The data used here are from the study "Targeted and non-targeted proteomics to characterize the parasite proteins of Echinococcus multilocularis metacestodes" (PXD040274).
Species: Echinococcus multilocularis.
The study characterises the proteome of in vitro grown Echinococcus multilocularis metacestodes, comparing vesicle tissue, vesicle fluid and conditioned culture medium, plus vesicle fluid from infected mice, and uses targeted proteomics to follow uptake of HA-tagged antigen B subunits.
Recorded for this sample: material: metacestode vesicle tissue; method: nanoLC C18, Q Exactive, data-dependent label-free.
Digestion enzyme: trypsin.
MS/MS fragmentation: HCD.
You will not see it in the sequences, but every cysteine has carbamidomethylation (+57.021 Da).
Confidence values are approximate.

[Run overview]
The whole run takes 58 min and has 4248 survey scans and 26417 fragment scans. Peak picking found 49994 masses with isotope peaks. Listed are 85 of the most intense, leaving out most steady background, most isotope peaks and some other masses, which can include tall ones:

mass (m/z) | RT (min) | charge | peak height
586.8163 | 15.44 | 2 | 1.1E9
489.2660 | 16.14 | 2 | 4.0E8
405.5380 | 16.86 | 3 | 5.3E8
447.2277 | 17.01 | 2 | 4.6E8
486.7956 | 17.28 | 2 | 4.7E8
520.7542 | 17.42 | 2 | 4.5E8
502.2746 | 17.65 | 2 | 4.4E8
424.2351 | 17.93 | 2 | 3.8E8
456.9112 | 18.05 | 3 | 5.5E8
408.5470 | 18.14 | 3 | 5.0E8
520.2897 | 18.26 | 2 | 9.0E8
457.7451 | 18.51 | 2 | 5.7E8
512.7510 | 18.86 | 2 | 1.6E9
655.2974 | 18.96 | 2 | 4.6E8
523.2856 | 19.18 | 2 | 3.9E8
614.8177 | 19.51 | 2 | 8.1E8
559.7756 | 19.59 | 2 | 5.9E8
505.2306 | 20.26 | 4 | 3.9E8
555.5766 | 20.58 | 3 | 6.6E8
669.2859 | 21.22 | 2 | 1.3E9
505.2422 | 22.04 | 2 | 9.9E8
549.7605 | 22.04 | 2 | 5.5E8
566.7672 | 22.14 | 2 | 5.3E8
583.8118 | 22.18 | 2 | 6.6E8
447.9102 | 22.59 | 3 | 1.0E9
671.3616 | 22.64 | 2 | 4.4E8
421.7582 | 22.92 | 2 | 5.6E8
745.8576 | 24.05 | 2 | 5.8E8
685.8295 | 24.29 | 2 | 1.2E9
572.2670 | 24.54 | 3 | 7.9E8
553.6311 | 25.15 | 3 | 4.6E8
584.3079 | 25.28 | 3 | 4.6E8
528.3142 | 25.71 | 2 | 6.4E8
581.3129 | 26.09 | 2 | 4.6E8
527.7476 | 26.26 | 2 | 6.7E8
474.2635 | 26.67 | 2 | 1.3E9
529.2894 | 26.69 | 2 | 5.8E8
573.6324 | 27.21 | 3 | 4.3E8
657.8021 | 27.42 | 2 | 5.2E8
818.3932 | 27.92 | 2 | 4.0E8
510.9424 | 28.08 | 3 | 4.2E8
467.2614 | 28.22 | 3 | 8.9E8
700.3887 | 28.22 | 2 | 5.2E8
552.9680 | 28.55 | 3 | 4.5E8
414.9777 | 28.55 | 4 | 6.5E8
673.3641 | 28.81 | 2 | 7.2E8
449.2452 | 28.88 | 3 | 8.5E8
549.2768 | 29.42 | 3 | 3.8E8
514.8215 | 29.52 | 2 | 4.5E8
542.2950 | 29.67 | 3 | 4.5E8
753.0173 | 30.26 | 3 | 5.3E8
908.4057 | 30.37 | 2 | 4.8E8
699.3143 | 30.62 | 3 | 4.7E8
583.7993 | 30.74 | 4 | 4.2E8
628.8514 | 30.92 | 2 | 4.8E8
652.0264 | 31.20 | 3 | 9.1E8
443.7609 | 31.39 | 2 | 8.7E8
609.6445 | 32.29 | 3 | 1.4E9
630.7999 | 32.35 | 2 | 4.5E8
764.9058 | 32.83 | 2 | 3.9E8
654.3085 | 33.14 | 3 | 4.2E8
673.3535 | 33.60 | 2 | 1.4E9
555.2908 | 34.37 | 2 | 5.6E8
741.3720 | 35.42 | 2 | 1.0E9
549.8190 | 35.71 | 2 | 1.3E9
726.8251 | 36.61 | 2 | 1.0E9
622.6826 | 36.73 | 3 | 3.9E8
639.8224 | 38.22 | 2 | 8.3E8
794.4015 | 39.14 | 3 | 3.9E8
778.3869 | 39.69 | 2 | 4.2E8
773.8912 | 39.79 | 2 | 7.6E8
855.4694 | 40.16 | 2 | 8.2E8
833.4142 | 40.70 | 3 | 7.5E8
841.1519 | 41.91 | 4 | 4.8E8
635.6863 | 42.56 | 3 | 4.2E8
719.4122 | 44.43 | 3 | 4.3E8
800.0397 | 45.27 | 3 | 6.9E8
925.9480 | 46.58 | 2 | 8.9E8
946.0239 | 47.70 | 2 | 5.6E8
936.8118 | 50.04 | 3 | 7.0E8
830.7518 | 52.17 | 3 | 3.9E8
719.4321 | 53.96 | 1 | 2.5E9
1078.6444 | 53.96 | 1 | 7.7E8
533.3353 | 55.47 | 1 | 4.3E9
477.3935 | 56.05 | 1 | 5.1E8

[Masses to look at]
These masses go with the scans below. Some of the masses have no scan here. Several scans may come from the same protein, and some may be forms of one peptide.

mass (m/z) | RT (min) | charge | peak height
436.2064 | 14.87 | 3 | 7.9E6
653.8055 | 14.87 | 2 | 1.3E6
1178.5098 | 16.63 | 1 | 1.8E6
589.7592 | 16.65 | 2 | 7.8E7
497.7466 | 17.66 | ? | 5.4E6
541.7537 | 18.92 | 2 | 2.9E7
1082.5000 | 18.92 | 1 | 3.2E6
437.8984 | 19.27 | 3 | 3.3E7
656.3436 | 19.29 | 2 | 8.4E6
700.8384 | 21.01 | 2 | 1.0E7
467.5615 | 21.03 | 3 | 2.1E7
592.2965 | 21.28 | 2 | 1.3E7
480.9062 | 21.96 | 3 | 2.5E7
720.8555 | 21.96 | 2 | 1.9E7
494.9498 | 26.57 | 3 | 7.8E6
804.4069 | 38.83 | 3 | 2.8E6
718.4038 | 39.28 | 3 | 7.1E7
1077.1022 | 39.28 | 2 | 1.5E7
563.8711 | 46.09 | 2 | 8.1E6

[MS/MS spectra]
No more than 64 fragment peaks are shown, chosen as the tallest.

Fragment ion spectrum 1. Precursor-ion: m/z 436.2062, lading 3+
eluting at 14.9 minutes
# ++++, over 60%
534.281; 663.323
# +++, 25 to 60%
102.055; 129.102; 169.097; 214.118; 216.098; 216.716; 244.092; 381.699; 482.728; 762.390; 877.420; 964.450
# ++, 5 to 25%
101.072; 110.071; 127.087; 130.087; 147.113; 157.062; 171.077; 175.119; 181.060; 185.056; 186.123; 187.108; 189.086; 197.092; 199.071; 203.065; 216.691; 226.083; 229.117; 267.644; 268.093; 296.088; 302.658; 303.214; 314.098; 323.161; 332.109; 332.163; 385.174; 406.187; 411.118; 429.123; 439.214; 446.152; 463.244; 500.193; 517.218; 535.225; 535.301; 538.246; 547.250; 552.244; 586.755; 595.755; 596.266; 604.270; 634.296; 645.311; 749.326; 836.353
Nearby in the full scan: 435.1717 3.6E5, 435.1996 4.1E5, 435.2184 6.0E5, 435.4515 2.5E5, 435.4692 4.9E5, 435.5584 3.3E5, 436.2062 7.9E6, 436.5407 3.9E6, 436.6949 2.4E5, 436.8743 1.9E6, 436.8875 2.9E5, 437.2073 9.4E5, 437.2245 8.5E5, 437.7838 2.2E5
Top hit: VNESDVEACRK
Posterior probability: 0.99
Protein: Fatty acid amide hydrolase 1 (EmuJ_000743700, A0A068YC55)
Peak annotations: y1 +K = 147.11, y2 +R = 303.21, y3 +C = 463.24, y4 +A = 534.28, y4++ = 267.64, y5 +E = 663.32, y5++ = 332.16, y6 +V = 762.39, y6++ = 381.70, y7 +D = 877.42, y7++ = 439.21, y8 +S = 964.45, y8++ = 482.73, y9++ +E = 547.25, y10++ +N = 604.27, b2 +VN = 214.12, y1-H2O = 129.10, y1-NH3 = 130.09, y5-H2O = 645.31, y5-H2O++ = 323.16, y9-H2O++ = 538.25, y10-NH3++ = 595.76, b2-NH3 = 197.09, a2 = 186.12, internal-SD-H2O = 185.06, internal-SD = 203.07, internal-NE-CO = 216.10, internal-NE-H2O = 226.08, internal-VE = 229.12, internal-NE = 244.09, internal-ESD-H2O = 314.10, internal-ESD = 332.11, internal-NESD = 446.15, internal-EACR = 517.22, Imm-E = 102.06

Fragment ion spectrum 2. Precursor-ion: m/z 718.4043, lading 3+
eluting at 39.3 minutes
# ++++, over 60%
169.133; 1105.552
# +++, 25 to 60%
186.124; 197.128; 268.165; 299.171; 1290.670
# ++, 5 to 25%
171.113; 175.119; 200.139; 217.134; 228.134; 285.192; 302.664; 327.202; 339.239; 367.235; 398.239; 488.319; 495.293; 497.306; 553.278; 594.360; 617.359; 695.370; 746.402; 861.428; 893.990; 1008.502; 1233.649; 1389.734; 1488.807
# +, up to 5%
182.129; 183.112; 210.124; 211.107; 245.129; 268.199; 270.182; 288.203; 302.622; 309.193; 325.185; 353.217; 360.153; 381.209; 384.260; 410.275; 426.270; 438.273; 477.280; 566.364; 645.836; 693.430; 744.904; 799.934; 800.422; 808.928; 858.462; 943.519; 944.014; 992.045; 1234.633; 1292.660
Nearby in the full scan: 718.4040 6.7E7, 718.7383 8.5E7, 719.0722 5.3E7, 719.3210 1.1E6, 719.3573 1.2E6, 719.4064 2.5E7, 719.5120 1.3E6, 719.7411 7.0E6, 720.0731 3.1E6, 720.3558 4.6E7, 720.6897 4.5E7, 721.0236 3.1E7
Top hit: GLPVAVQVVGKPFDEETVLR
Posterior probability: 0.99
Protein: Fatty acid amide hydrolase 1 (EmuJ_000743700, A0A068YC55)
Peak annotations: y1 +R = 175.12, y2 +L = 288.20, y4 +TV = 488.32, y5 +E = 617.36, y6 +E = 746.40, y7 +D = 861.43, y8 +F = 1008.50, y9 +P = 1105.55, y9++ = 553.28, y10 +K = 1233.65, y11 +G = 1290.67, y11++ = 645.84, y12 +V = 1389.73, y12++ = 695.37, y13 +V = 1488.81, y13++ = 744.90, y14++ +Q = 808.93, y15++ +V = 858.46, y16++ +A = 893.99, y17++ +V = 943.52, y18++ +P = 992.05, b2 +GL = 171.11, b3 +P = 268.17, b4 +V = 367.24, b5 +A = 438.27, y14-H2O++ = 799.93, y14-NH3++ = 800.42, a4 = 339.24, a5 = 410.28, internal-PV-CO = 169.13, internal-GK = 186.12, internal-PV = 197.13, internal-VQ-CO = 200.14, internal-PF-CO = 217.13, internal-VQ = 228.13, internal-PF = 245.13, internal-VAV = 270.18, internal-VGK = 285.19, internal-AVQ = 299.17, internal-VQV = 327.20, internal-PFD = 360.15, internal-VVGK = 384.26, internal-VAVQ = 398.24, internal-VQVV = 426.27, internal-PVAVQ = 495.29, internal-PVAVQV = 594.36, y17++ iso1 = 944.01

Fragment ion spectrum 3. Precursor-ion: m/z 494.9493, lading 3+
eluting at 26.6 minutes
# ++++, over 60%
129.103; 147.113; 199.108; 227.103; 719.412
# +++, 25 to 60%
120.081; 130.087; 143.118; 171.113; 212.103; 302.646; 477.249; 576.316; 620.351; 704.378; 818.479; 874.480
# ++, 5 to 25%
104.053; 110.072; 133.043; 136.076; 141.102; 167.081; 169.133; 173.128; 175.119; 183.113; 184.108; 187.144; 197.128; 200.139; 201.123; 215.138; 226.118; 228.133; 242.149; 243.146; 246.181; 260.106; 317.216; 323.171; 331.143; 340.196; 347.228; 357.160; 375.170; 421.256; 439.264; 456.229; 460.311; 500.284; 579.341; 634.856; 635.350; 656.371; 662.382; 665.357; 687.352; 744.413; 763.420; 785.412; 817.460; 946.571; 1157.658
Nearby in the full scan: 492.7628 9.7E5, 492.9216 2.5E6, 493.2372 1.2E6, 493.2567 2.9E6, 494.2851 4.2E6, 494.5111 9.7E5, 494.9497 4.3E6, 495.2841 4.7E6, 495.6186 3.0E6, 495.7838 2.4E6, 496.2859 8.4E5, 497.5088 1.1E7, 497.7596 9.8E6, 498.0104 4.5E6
Top hit: VPEPNKVVCLTVK
Posterior probability: 0.99
Protein: Fatty acid amide hydrolase 1 (EmuJ_000743700, A0A068YC55)
Peak annotations: y1 +K = 147.11, y2 +V = 246.18, y3 +T = 347.23, y4 +L = 460.31, y5 +C = 620.35, y6 +V = 719.41, y7 +V = 818.48, y8 +K = 946.57, y10 +PN = 1157.66, y10++ = 579.34, b2 +VP = 197.13, b6 = 665.36, y1-H2O = 129.10, y1-NH3 = 130.09, y11-H2O++ = 634.86, y11-NH3++ = 635.35, a2 = 169.13, internal-PNK = 340.20, internal-CLT-H2O = 357.16, internal-CLT = 375.17, internal-PNKV = 439.26, Imm-C(cam) = 133.04
Likely also present: LGLQVCAVK [z=2] - b2 = 171.11, y3 = 317.22, y4 = 477.25, y5 = 576.32, y6 = 704.38, y7 = 817.46, y8 = 874.48

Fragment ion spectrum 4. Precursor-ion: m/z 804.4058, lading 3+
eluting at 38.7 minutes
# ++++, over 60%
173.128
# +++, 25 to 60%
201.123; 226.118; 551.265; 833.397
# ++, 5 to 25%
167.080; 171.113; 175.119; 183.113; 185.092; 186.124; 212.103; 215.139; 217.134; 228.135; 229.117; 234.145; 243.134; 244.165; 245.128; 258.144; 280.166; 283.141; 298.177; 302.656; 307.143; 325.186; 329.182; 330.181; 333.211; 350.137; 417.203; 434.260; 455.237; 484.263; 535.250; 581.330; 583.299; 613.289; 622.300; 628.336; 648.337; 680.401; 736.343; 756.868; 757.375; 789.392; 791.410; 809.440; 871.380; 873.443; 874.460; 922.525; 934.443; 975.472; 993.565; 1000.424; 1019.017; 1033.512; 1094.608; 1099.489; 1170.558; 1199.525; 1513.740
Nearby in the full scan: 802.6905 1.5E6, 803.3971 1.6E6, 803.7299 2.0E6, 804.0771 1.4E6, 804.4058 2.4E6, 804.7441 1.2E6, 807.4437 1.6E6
Top hit: SIGAVFHASTGCQTALEVFTVSK at M+1
Posterior probability: 0.95
Protein: Fatty acid amide hydrolase 1 (EmuJ_000743700, A0A068YC55)
Peak annotations: y2 +SK = 234.15, y3 +V = 333.21, y4 +T = 434.26, y5 +F = 581.33, y6 +V = 680.40, y7 +E = 809.44, y8 +L = 922.53, y9 +A = 993.57, y10 +T = 1094.61, b2 +SI = 201.12, b3 +G = 258.14, b4 +A = 329.18, b2-H2O = 183.11, a2 = 173.13, internal-GAV = 228.14, internal-AVFH = 455.24

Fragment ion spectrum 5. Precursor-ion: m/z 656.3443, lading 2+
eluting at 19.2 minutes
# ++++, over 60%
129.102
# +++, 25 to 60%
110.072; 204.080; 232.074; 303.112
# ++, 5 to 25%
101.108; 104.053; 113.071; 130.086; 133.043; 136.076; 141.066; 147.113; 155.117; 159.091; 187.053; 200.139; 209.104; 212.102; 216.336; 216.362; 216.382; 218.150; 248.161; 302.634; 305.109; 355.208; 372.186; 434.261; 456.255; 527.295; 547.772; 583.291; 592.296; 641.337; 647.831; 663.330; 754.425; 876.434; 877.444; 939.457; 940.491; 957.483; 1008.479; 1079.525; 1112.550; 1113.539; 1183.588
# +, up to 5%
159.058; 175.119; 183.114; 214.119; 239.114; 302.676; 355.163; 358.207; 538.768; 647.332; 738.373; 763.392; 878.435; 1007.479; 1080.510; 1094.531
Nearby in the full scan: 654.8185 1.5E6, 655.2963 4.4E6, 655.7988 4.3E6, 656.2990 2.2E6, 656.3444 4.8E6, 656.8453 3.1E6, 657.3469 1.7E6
Top hit: KAGDWLNATHAK
Posterior probability: 0.99
Protein: Fatty acid amide hydrolase 1 (EmuJ_000743700, A0A068YC55)
Peak annotations: y1 +K = 147.11, y2 +A = 218.15, y3 +H = 355.21, y4 +T = 456.26, y5 +A = 527.30, y6 +N = 641.34, y7 +L = 754.43, y8 +W = 940.49, y10 +GD = 1112.55, y11 +A = 1183.59, y11++ = 592.30, b2 +KA = 200.14, b4 +GD = 372.19, b9 = 957.48, b10 +H = 1094.53, b10++ = 547.77, b11++ +A = 583.29, y1-H2O = 129.10, y1-NH3 = 130.09, b2-NH3 = 183.11, b4-NH3 = 355.16, b9-H2O = 939.46, b10-H2O++ = 538.77, a1 = 101.11, parent-H2O++ = 647.33, parent-NH3++ = 647.83, Imm-H = 110.07, Imm-W = 159.09
Likely also present: CAAMNVNDSVTK [z=2] - b2 = 232.07, y2 = 248.16, b3 = 303.11, y4 = 434.26, y6 = 663.33, y9 = 1007.48

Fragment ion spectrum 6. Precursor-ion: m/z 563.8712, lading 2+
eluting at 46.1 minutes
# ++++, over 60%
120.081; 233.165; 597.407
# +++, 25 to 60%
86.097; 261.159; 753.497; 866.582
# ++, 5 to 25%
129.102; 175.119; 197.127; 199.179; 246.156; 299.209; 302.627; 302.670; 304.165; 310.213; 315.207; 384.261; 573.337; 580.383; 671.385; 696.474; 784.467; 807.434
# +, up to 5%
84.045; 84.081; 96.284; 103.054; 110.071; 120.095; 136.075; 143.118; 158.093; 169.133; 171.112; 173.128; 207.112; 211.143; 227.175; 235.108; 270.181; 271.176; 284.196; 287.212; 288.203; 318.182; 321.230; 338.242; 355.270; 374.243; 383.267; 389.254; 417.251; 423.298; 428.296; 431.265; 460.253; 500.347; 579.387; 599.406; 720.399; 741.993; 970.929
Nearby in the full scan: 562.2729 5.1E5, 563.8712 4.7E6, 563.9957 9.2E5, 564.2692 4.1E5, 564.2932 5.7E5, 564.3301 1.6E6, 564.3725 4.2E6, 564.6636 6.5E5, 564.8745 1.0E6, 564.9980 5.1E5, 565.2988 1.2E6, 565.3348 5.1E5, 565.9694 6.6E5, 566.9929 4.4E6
Top hit: FLLGVPVLLR
Posterior probability: 0.99
Protein: Fatty acid amide hydrolase 1 (EmuJ_000743700, A0A068YC55)
Peak annotations: y1 +R = 175.12, y2 +L = 288.20, y5 +PVL = 597.41, y5++ = 299.21, y6 +V = 696.47, y7 +G = 753.50, y8 +L = 866.58, b2 +FL = 261.16, b3 +L = 374.24, b4 +G = 431.27, y1-NH3 = 158.09, y2-NH3 = 271.18, y3-NH3 = 384.26, y5-NH3 = 580.38, a2 = 233.17, internal-LG-CO = 143.12, internal-VP-CO = 169.13, internal-LG = 171.11, internal-VP = 197.13, internal-LL-CO = 199.18, internal-LL = 227.18, internal-LGV = 270.18, internal-LLG = 284.20, internal-PVL = 310.21, internal-LLGV = 383.27, internal-PVLL = 423.30, Imm-L/I = 86.10, Imm-F = 120.08
Likely also present: KPLAGGFLVSFLVDAR [z=3] - y2 = 246.16, y4 = 460.25, y5 = 573.34, b7 = 671.39, y6 = 720.40, b8 = 784.47, y7 = 807.43

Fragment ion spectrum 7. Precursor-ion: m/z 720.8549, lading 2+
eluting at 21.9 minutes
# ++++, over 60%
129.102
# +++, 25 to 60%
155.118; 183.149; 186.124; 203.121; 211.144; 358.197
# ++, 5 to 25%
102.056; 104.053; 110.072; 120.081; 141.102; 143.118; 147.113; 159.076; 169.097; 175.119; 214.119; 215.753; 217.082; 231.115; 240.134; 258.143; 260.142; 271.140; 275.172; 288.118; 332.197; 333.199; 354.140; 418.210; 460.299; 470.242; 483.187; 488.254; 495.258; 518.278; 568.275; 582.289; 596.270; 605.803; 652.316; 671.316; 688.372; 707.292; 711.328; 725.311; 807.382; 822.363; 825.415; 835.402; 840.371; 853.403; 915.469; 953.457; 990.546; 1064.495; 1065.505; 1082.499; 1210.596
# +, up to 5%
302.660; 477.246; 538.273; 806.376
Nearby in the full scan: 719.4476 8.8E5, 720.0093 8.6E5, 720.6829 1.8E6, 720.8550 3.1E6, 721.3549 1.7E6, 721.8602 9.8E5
Top hit: VMKEIEESHPLE
Posterior probability: 0.99
Protein: Fatty acid amide hydrolase 1 (EmuJ_000743700, A0A068YC55)
Peak annotations: y3 +PLE = 358.20, y4 +H = 495.26, y5 +S = 582.29, y6 +E = 711.33, y7 +E = 840.37, y8 +I = 953.46, y9 +E = 1082.50, y10 +K = 1210.60, y10++ = 605.80, y11++ +M = 671.32, b2 +VM = 231.12, b4 +KE = 488.25, y4-H2O = 477.25, y7-H2O = 822.36, y9-H2O = 1064.50, b4-H2O = 470.24, b9-H2O = 1065.51, a2 = 203.12, internal-ESH = 354.14, internal-EESH = 483.19, Imm-E = 102.06, Imm-M = 104.05, Imm-H = 110.07

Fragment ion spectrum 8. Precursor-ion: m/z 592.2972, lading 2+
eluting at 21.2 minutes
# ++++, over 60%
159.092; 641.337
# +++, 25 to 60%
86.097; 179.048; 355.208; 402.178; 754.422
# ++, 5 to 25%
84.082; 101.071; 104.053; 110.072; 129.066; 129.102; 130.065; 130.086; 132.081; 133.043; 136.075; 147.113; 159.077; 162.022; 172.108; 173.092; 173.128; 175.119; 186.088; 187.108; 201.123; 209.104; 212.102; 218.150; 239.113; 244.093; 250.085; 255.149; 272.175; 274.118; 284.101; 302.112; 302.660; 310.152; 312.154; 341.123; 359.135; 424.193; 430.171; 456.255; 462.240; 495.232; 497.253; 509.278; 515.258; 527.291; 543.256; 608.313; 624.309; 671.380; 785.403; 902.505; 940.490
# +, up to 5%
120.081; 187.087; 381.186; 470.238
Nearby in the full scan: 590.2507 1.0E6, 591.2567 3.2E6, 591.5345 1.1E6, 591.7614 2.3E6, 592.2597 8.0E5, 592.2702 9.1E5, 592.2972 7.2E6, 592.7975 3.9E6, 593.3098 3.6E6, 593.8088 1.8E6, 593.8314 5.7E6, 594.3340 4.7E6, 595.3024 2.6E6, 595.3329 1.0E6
Against scan 5, this peptide measures about 128.09 Da lighter. The peaks in common include scan 5's y1, y2, y3, y4, y5, y6 and y7. Shifted by that mass: scan 5's b4 to 244.09 (b3 here).
Top hit: AGDWLNATHAK
Posterior probability: 0.99
Protein: Fatty acid amide hydrolase 1 (EmuJ_000743700, A0A068YC55)
Peak annotations: y1 +K = 147.11, y2 +A = 218.15, y3 +H = 355.21, y4 +T = 456.26, y5 +A = 527.29, y6 +N = 641.34, y7 +L = 754.42, b2 +AG = 129.07, b3 +D = 244.09, b4 +W = 430.17, b5 +L = 543.26, y1-H2O = 129.10, y1-NH3 = 130.09, y2-NH3 = 201.12, y5-H2O = 509.28, y6-NH3 = 624.31, y8-NH3++ = 462.24, a2 = 101.07, a4 = 402.18, a5 = 515.26, internal-AT = 173.09, internal-NA = 186.09, internal-HA = 209.10, internal-TH = 239.11, internal-DW-CO = 274.12, internal-DW = 302.11, internal-ATH = 310.15, internal-GDW = 359.14, internal-ATHA = 381.19, internal-NATH = 424.19, Imm-K-NH3 = 84.08, Imm-L/I = 86.10, Imm-H = 110.07, Imm-W = 159.09

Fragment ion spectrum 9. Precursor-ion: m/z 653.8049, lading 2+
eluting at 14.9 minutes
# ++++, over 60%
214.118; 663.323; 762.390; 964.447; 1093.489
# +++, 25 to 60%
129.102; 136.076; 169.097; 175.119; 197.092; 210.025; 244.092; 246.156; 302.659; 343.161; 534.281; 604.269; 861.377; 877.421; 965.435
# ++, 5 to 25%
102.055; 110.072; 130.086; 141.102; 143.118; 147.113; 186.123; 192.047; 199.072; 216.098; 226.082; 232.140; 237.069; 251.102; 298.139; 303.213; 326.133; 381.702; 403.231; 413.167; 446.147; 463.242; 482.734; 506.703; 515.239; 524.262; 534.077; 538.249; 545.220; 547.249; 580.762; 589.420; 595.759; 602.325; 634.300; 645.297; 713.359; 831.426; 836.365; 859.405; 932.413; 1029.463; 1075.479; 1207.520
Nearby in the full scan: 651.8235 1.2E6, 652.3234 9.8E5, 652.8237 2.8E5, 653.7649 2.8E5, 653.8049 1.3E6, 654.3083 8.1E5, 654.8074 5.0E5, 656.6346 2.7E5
Same neutral mass as scan 1, in a different charge state and at about the same time. Shared peaks include that scan's y5, y6, y6++, y7, y8, y8++, y9++ and y10++.
Top hit: VNESDVEACRK
Posterior probability: 0.99
Protein: Fatty acid amide hydrolase 1 (EmuJ_000743700, A0A068YC55)
Peak annotations: y1 +K = 147.11, y2 +R = 303.21, y3 +C = 463.24, y4 +A = 534.28, y5 +E = 663.32, y6 +V = 762.39, y6++ = 381.70, y7 +D = 877.42, y8 +S = 964.45, y8++ = 482.73, y9 +E = 1093.49, y9++ = 547.25, y10 +N = 1207.52, y10++ = 604.27, b2 +VN = 214.12, b3 +E = 343.16, b5 +SD = 545.22, y1-H2O = 129.10, y1-NH3 = 130.09, y7-H2O = 859.41, y9-H2O = 1075.48, y9-H2O++ = 538.25, y10-NH3++ = 595.76, b2-NH3 = 197.09, b3-NH3 = 326.13, b4-NH3 = 413.17, a2 = 186.12, parent-NH3++ = 645.30, internal-NE-CO = 216.10, internal-NE-H2O = 226.08, internal-NE = 244.09, Imm-E = 102.06

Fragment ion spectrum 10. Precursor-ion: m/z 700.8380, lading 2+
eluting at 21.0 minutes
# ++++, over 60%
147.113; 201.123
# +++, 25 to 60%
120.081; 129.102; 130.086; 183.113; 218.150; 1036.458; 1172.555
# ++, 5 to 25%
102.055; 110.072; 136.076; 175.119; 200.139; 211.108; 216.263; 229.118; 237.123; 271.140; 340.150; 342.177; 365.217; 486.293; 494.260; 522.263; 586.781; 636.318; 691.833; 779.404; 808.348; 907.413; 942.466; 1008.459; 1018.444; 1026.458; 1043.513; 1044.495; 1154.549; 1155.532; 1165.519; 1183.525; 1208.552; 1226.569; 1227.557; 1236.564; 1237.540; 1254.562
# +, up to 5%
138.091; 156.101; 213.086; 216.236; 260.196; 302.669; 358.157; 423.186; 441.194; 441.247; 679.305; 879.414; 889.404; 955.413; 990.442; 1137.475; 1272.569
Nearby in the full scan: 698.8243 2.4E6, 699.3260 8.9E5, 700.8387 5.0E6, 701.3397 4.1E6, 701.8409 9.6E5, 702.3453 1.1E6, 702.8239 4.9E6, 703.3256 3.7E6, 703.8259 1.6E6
Top hit: EVETYREEFAK
Posterior probability: 0.99
Protein: Fatty acid amide hydrolase 1 (EmuJ_000743700, A0A068YC55)
Peak annotations: y1 +K = 147.11, y2 +A = 218.15, y3 +F = 365.22, y4 +E = 494.26, y6 +RE = 779.40, y7 +Y = 942.47, y8 +T = 1043.51, y8++ = 522.26, y9 +E = 1172.56, y9++ = 586.78, y10++ +V = 636.32, b2 +EV = 229.12, b3 +E = 358.16, b7 = 907.41, b8 +E = 1036.46, b9 +F = 1183.53, b10 +A = 1254.56, y1-H2O = 129.10, y1-NH3 = 130.09, y2-H2O = 200.14, y9-H2O = 1154.55, y9-NH3 = 1155.53, b2-H2O = 211.11, b3-H2O = 340.15, b4-H2O = 441.19, b7-H2O = 889.40, b8-H2O = 1018.44, b9-H2O = 1165.52, b10-NH3 = 1237.54, a1 = 102.06, a2 = 201.12, a7 = 879.41, a8 = 1008.46, a10 = 1226.57, parent-H2O++ = 691.83, Imm-F = 120.08, Imm-Y = 136.08

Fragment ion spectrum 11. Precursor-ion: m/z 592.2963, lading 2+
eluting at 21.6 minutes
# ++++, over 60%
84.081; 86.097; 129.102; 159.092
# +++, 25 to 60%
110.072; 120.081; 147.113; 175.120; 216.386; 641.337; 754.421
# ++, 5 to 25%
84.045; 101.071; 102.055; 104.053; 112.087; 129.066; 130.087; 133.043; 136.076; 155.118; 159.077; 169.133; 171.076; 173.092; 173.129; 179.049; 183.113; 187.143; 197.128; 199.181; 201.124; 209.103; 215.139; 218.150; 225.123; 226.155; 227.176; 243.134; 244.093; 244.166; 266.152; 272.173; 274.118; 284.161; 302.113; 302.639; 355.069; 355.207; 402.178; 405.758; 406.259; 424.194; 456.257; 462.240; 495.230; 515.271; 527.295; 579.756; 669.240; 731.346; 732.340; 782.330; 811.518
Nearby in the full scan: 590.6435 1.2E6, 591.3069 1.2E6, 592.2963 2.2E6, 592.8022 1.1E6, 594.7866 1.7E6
The same precursor as scan 8 and at about the same time. Shared peaks include that scan's b3, y1, y2, y3, y4, y5, y6 and y7.
Top hit: AGDWLNATHAK
Posterior probability: 0.99
Protein: Fatty acid amide hydrolase 1 (EmuJ_000743700, A0A068YC55)
Peak annotations: y1 +K = 147.11, y2 +A = 218.15, y3 +H = 355.21, y4 +T = 456.26, y5 +A = 527.30, y6 +N = 641.34, y7 +L = 754.42, b2 +AG = 129.07, b3 +D = 244.09, y1-H2O = 129.10, y1-NH3 = 130.09, y2-NH3 = 201.12, y8-NH3++ = 462.24, a2 = 101.07, internal-AT = 173.09, internal-HA = 209.10, internal-DW-CO = 274.12, internal-DW = 302.11, internal-NATH = 424.19, Imm-K-NH3 = 84.08, Imm-L/I = 86.10, Imm-H = 110.07, Imm-W = 159.09

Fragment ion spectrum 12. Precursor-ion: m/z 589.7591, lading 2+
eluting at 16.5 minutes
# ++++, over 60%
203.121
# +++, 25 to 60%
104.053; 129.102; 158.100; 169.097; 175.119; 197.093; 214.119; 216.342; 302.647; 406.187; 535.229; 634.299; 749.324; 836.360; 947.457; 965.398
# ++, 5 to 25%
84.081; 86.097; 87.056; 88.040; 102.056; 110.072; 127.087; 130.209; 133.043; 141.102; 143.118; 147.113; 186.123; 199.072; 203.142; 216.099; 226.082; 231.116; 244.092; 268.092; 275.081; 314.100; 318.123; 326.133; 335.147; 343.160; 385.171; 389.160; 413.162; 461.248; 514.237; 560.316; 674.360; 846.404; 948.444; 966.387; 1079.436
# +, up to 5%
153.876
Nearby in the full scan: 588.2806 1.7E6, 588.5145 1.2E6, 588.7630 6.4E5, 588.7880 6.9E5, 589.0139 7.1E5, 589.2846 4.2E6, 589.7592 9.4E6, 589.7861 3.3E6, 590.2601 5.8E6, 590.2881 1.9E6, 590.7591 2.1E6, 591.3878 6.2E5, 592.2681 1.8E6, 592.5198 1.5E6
Compared with scan 9, this peptide measures about 128.09 Da lighter. The peaks in common include scan 9's b2 and b3. Moved by the same mass: scan 9's y2 to 175.12 (y1 here), y3 to 335.15 (y2 here), y4 to 406.19 (y3 here), y5 to 535.23 (y4 here), y6 to 634.30 (y5 here).
Top hit: VNESDVEACR
Posterior probability: 0.99
Protein: Fatty acid amide hydrolase 1 (EmuJ_000743700, A0A068YC55)
Peak annotations: y1 +R = 175.12, y2 +C = 335.15, y3 +A = 406.19, y4 +E = 535.23, y5 +V = 634.30, y6 +D = 749.32, y7 +S = 836.36, y8 +E = 965.40, y9 +N = 1079.44, b2 +VN = 214.12, b3 +E = 343.16, y2-NH3 = 318.12, y3-NH3 = 389.16, b2-NH3 = 197.09, b3-NH3 = 326.13, a2 = 186.12, Imm-N = 87.06, Imm-D = 88.04, Imm-E = 102.06, Imm-C(cam) = 133.04
Likely also present: MVTGDNVNTAR [z=2] - b2 = 231.12, y4 = 461.25, y5 = 560.32, y6 = 674.36, y8 = 846.40, y9 = 947.46

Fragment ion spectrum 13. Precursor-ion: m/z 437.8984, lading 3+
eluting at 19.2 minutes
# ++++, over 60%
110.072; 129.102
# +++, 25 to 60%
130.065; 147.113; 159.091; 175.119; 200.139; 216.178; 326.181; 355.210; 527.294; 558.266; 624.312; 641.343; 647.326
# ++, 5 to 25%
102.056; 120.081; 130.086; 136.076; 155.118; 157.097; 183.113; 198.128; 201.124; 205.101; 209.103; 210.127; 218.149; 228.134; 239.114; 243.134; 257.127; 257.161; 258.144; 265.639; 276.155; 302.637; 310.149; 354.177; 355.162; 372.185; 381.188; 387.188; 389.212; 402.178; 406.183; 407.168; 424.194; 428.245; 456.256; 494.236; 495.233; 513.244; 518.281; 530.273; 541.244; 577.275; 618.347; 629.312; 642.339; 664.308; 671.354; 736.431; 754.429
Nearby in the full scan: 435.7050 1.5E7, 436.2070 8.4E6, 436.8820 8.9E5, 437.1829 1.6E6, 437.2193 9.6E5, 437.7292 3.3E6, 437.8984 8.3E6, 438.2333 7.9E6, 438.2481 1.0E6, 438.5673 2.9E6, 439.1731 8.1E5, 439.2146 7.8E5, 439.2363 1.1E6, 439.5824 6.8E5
The same neutral mass as scan 5, in a different charge state and at about the same time. Recurring here: scan 5's b4, y1, y2, y3, y4, y5, y6 and y7.
Top hit: KAGDWLNATHAK
Posterior probability: 0.99
Protein: Fatty acid amide hydrolase 1 (EmuJ_000743700, A0A068YC55)
Peak annotations: y1 +K = 147.11, y2 +A = 218.15, y3 +H = 355.21, y4 +T = 456.26, y5 +A = 527.29, y6 +N = 641.34, y7 +L = 754.43, b2 +KA = 200.14, b3 +G = 257.16, b4 +D = 372.19, b5 +W = 558.27, b6 +L = 671.35, y1-H2O = 129.10, y1-NH3 = 130.09, y2-NH3 = 201.12, y6-NH3 = 624.31, b2-NH3 = 183.11, b4-H2O = 354.18, b4-NH3 = 355.16, b5-NH3 = 541.24, a5 = 530.27, internal-HA = 209.10, internal-LN = 228.13, internal-TH = 239.11, internal-ATH = 310.15, internal-ATHA = 381.19, internal-NATH = 424.19, Imm-H = 110.07, Imm-W = 159.09

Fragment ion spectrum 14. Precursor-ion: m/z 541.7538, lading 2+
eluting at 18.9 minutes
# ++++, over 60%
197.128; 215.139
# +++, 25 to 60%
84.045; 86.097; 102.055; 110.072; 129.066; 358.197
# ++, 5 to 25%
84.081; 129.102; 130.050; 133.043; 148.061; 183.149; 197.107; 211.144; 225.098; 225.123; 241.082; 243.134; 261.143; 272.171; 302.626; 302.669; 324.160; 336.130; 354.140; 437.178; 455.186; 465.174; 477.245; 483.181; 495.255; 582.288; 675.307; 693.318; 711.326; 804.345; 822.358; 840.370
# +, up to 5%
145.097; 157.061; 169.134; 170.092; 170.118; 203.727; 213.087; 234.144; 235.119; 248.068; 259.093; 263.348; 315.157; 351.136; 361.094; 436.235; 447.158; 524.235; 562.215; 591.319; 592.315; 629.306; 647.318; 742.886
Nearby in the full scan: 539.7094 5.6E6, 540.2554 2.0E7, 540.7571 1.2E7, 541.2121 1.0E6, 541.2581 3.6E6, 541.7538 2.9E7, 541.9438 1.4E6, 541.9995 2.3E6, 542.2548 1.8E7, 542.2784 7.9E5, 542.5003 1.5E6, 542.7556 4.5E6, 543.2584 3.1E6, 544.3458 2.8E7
Compared with scan 7, this peptide measures about 358.20 Da lighter. Recurring here: scan 7's y3, y4, y5, y6 and y7.
Top hit: EIEESHPLE
Posterior probability: 0.99
Protein: Fatty acid amide hydrolase 1 (EmuJ_000743700, A0A068YC55)
Peak annotations: y1 +E = 148.06, y2 +L = 261.14, y3 +P = 358.20, y4 +H = 495.26, y5 +S = 582.29, y6 +E = 711.33, y7 +E = 840.37, b2 +EI = 243.13, b7 = 822.36, y1-H2O = 130.05, y4-H2O = 477.25, y6-H2O = 693.32, b2-H2O = 225.12, b7-H2O = 804.35, a1 = 102.06, a2 = 215.14, internal-PL-CO = 183.15, internal-PL = 211.14, internal-SH = 225.10, internal-HP = 235.12, internal-EE-H2O = 241.08, internal-EE = 259.09, internal-ESH-H2O = 336.13, internal-ESH = 354.14, internal-EESH = 483.18, Imm-E-H2O = 84.05, Imm-L/I = 86.10, Imm-H = 110.07

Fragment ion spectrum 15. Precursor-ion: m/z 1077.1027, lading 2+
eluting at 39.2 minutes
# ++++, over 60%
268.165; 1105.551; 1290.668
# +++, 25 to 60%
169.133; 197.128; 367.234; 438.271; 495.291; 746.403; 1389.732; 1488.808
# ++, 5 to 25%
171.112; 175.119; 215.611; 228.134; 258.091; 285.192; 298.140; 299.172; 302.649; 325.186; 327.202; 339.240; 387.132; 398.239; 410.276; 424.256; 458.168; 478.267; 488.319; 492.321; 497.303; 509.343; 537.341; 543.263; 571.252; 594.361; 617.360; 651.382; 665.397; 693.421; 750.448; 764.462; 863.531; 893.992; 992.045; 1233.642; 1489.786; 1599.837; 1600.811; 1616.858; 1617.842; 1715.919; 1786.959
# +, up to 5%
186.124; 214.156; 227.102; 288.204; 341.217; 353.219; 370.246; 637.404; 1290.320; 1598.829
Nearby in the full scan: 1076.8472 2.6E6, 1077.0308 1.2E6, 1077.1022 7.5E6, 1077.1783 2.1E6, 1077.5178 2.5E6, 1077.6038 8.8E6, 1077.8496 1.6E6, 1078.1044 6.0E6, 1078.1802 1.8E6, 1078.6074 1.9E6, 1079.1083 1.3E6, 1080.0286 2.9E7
The same neutral mass as scan 2, at another charge and at about the same time. Recurring here: scan 2's y6, y9, y10, y11, y12, y13, y16++ and y18++.
Top hit: GLPVAVQVVGKPFDEETVLR
Posterior probability: 0.99
Protein: Fatty acid amide hydrolase 1 (EmuJ_000743700, A0A068YC55)
Peak annotations: y1 +R = 175.12, y2 +L = 288.20, y4 +TV = 488.32, y5 +E = 617.36, y6 +E = 746.40, y9 +PFD = 1105.55, y10 +K = 1233.64, y11 +G = 1290.67, y12 +V = 1389.73, y13 +V = 1488.81, y14 +Q = 1616.86, y15 +V = 1715.92, y16 +A = 1786.96, y16++ = 893.99, y18++ +PV = 992.05, b2 +GL = 171.11, b3 +P = 268.17, b4 +V = 367.23, b5 +A = 438.27, b6 +V = 537.34, b7 +Q = 665.40, b8 +V = 764.46, b9 +V = 863.53, y3-NH3 = 370.25, y14-H2O = 1598.83, y14-NH3 = 1599.84, a4 = 339.24, a5 = 410.28, a6 = 509.34, a7 = 637.40, internal-PV-CO = 169.13, internal-GK = 186.12, internal-PV = 197.13, internal-VQ = 228.13, internal-VGK = 285.19, internal-AVQ = 299.17, internal-VQV = 327.20, internal-VAVQ = 398.24, internal-PVAVQ = 495.29, internal-PVAVQV = 594.36

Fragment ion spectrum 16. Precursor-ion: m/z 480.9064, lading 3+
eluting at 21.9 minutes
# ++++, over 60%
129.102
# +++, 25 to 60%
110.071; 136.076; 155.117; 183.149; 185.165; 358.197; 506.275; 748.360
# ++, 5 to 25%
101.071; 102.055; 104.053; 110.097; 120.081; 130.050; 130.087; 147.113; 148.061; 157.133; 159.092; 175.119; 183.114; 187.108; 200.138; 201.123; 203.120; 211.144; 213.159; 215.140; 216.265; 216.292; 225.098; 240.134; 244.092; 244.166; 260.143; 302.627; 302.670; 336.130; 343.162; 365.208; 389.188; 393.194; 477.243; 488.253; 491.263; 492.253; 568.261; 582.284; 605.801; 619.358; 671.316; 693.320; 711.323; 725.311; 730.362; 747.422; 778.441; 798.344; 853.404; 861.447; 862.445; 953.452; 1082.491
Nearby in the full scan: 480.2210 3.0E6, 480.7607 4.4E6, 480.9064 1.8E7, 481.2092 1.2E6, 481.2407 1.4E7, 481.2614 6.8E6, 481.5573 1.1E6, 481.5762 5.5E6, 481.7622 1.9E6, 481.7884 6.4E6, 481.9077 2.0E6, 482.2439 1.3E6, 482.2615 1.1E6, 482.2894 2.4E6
Same neutral mass as scan 7, at another charge and at about the same time. Recurring here: that scan's b4, y3, y5, y6, y8, y9, y10++ and y11++.
Top hit: VMKEIEESHPLE
Posterior probability: 0.99
Protein: Fatty acid amide hydrolase 1 (EmuJ_000743700, A0A068YC55)
Peak annotations: y1 +E = 148.06, y3 +PL = 358.20, y5 +SH = 582.28, y6 +E = 711.32, y8 +IE = 953.45, y9 +E = 1082.49, y10++ +K = 605.80, y11++ +M = 671.32, b4 = 488.25, b6 +IE = 730.36, y1-H2O = 130.05, y4-H2O = 477.24, y6-H2O = 693.32, a2 = 203.12, Imm-E = 102.06, Imm-M = 104.05, Imm-H = 110.07

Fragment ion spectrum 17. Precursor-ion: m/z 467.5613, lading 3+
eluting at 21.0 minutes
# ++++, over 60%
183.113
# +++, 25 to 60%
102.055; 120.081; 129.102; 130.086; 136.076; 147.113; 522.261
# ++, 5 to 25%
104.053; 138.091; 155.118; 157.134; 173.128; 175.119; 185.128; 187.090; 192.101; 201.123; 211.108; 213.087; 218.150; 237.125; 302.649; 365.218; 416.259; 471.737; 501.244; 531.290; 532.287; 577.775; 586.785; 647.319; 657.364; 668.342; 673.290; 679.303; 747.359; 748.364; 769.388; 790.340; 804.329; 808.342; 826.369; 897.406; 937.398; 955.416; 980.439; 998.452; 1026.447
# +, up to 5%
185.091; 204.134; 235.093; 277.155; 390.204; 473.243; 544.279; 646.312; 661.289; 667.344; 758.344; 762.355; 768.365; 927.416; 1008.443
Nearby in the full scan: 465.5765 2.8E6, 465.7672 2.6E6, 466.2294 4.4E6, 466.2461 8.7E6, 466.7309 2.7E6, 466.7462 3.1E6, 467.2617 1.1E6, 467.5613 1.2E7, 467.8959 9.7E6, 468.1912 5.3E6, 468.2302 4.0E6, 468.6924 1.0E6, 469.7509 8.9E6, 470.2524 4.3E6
The same neutral mass as scan 10, in a different charge state and at about the same time. Recurring here: scan 10's y1, y2, y3, y8++ and y9++.
Top hit: EVETYREEFAK
Posterior probability: 0.99
Protein: Fatty acid amide hydrolase 1 (EmuJ_000743700, A0A068YC55)
Peak annotations: y1 +K = 147.11, y2 +A = 218.15, y3 +F = 365.22, y3++ = 183.11, y6++ +REE = 390.20, y7++ +Y = 471.74, y8++ +T = 522.26, y9++ +E = 586.79, y1-H2O = 129.10, y1-NH3 = 130.09, y9-H2O++ = 577.78, b2-H2O = 211.11, a1 = 102.06, a2 = 201.12, Imm-F = 120.08, Imm-Y = 136.08
Likely also present: ALTDDLQR [z=2] - y1 = 175.12, b2 = 185.13, y3 = 416.26, y4 = 531.29, y5 = 646.31, y6 = 747.36

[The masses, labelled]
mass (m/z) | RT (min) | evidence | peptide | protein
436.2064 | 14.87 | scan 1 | VNESDVEACRK | Fatty acid amide hydrolase 1 (A0A068YC55)
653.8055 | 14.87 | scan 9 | VNESDVEACRK | Fatty acid amide hydrolase 1 (A0A068YC55)
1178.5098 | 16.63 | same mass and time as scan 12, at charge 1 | VNESDVEACR | Fatty acid amide hydrolase 1 (A0A068YC55)
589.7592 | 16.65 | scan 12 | VNESDVEACR | Fatty acid amide hydrolase 1 (A0A068YC55)
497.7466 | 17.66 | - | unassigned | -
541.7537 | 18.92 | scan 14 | EIEESHPLE | Fatty acid amide hydrolase 1 (A0A068YC55)
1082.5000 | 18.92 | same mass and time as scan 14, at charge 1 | EIEESHPLE | Fatty acid amide hydrolase 1 (A0A068YC55)
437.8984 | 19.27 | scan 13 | KAGDWLNATHAK | Fatty acid amide hydrolase 1 (A0A068YC55)
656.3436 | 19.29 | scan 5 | KAGDWLNATHAK | Fatty acid amide hydrolase 1 (A0A068YC55)
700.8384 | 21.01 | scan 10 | EVETYREEFAK | Fatty acid amide hydrolase 1 (A0A068YC55)
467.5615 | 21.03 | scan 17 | EVETYREEFAK | Fatty acid amide hydrolase 1 (A0A068YC55)
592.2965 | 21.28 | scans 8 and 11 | AGDWLNATHAK | Fatty acid amide hydrolase 1 (A0A068YC55)
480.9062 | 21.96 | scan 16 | VMKEIEESHPLE | Fatty acid amide hydrolase 1 (A0A068YC55)
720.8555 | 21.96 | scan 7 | VMKEIEESHPLE | Fatty acid amide hydrolase 1 (A0A068YC55)
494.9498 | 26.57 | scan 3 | VPEPNKVVCLTVK | Fatty acid amide hydrolase 1 (A0A068YC55)
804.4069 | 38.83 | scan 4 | SIGAVFHASTGCQTALEVFTVSK at M+1 | Fatty acid amide hydrolase 1 (A0A068YC55)
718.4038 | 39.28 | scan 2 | GLPVAVQVVGKPFDEETVLR | Fatty acid amide hydrolase 1 (A0A068YC55)
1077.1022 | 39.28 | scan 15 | GLPVAVQVVGKPFDEETVLR | Fatty acid amide hydrolase 1 (A0A068YC55)
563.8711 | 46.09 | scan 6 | FLLGVPVLLR | Fatty acid amide hydrolase 1 (A0A068YC55)

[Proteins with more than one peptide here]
- Scans 1, 2, 3, 4, 5, 6, 7, 8, 9, 10, 11, 12, 13, 14, 15, 16 and 17: 11 peptides of Fatty acid amide hydrolase 1 (EmuJ_000743700, A0A068YC55). These scans cover residues 377-389, 417-426, 440-473, 527-537, 544-555 and 562-593 of its 593 residues.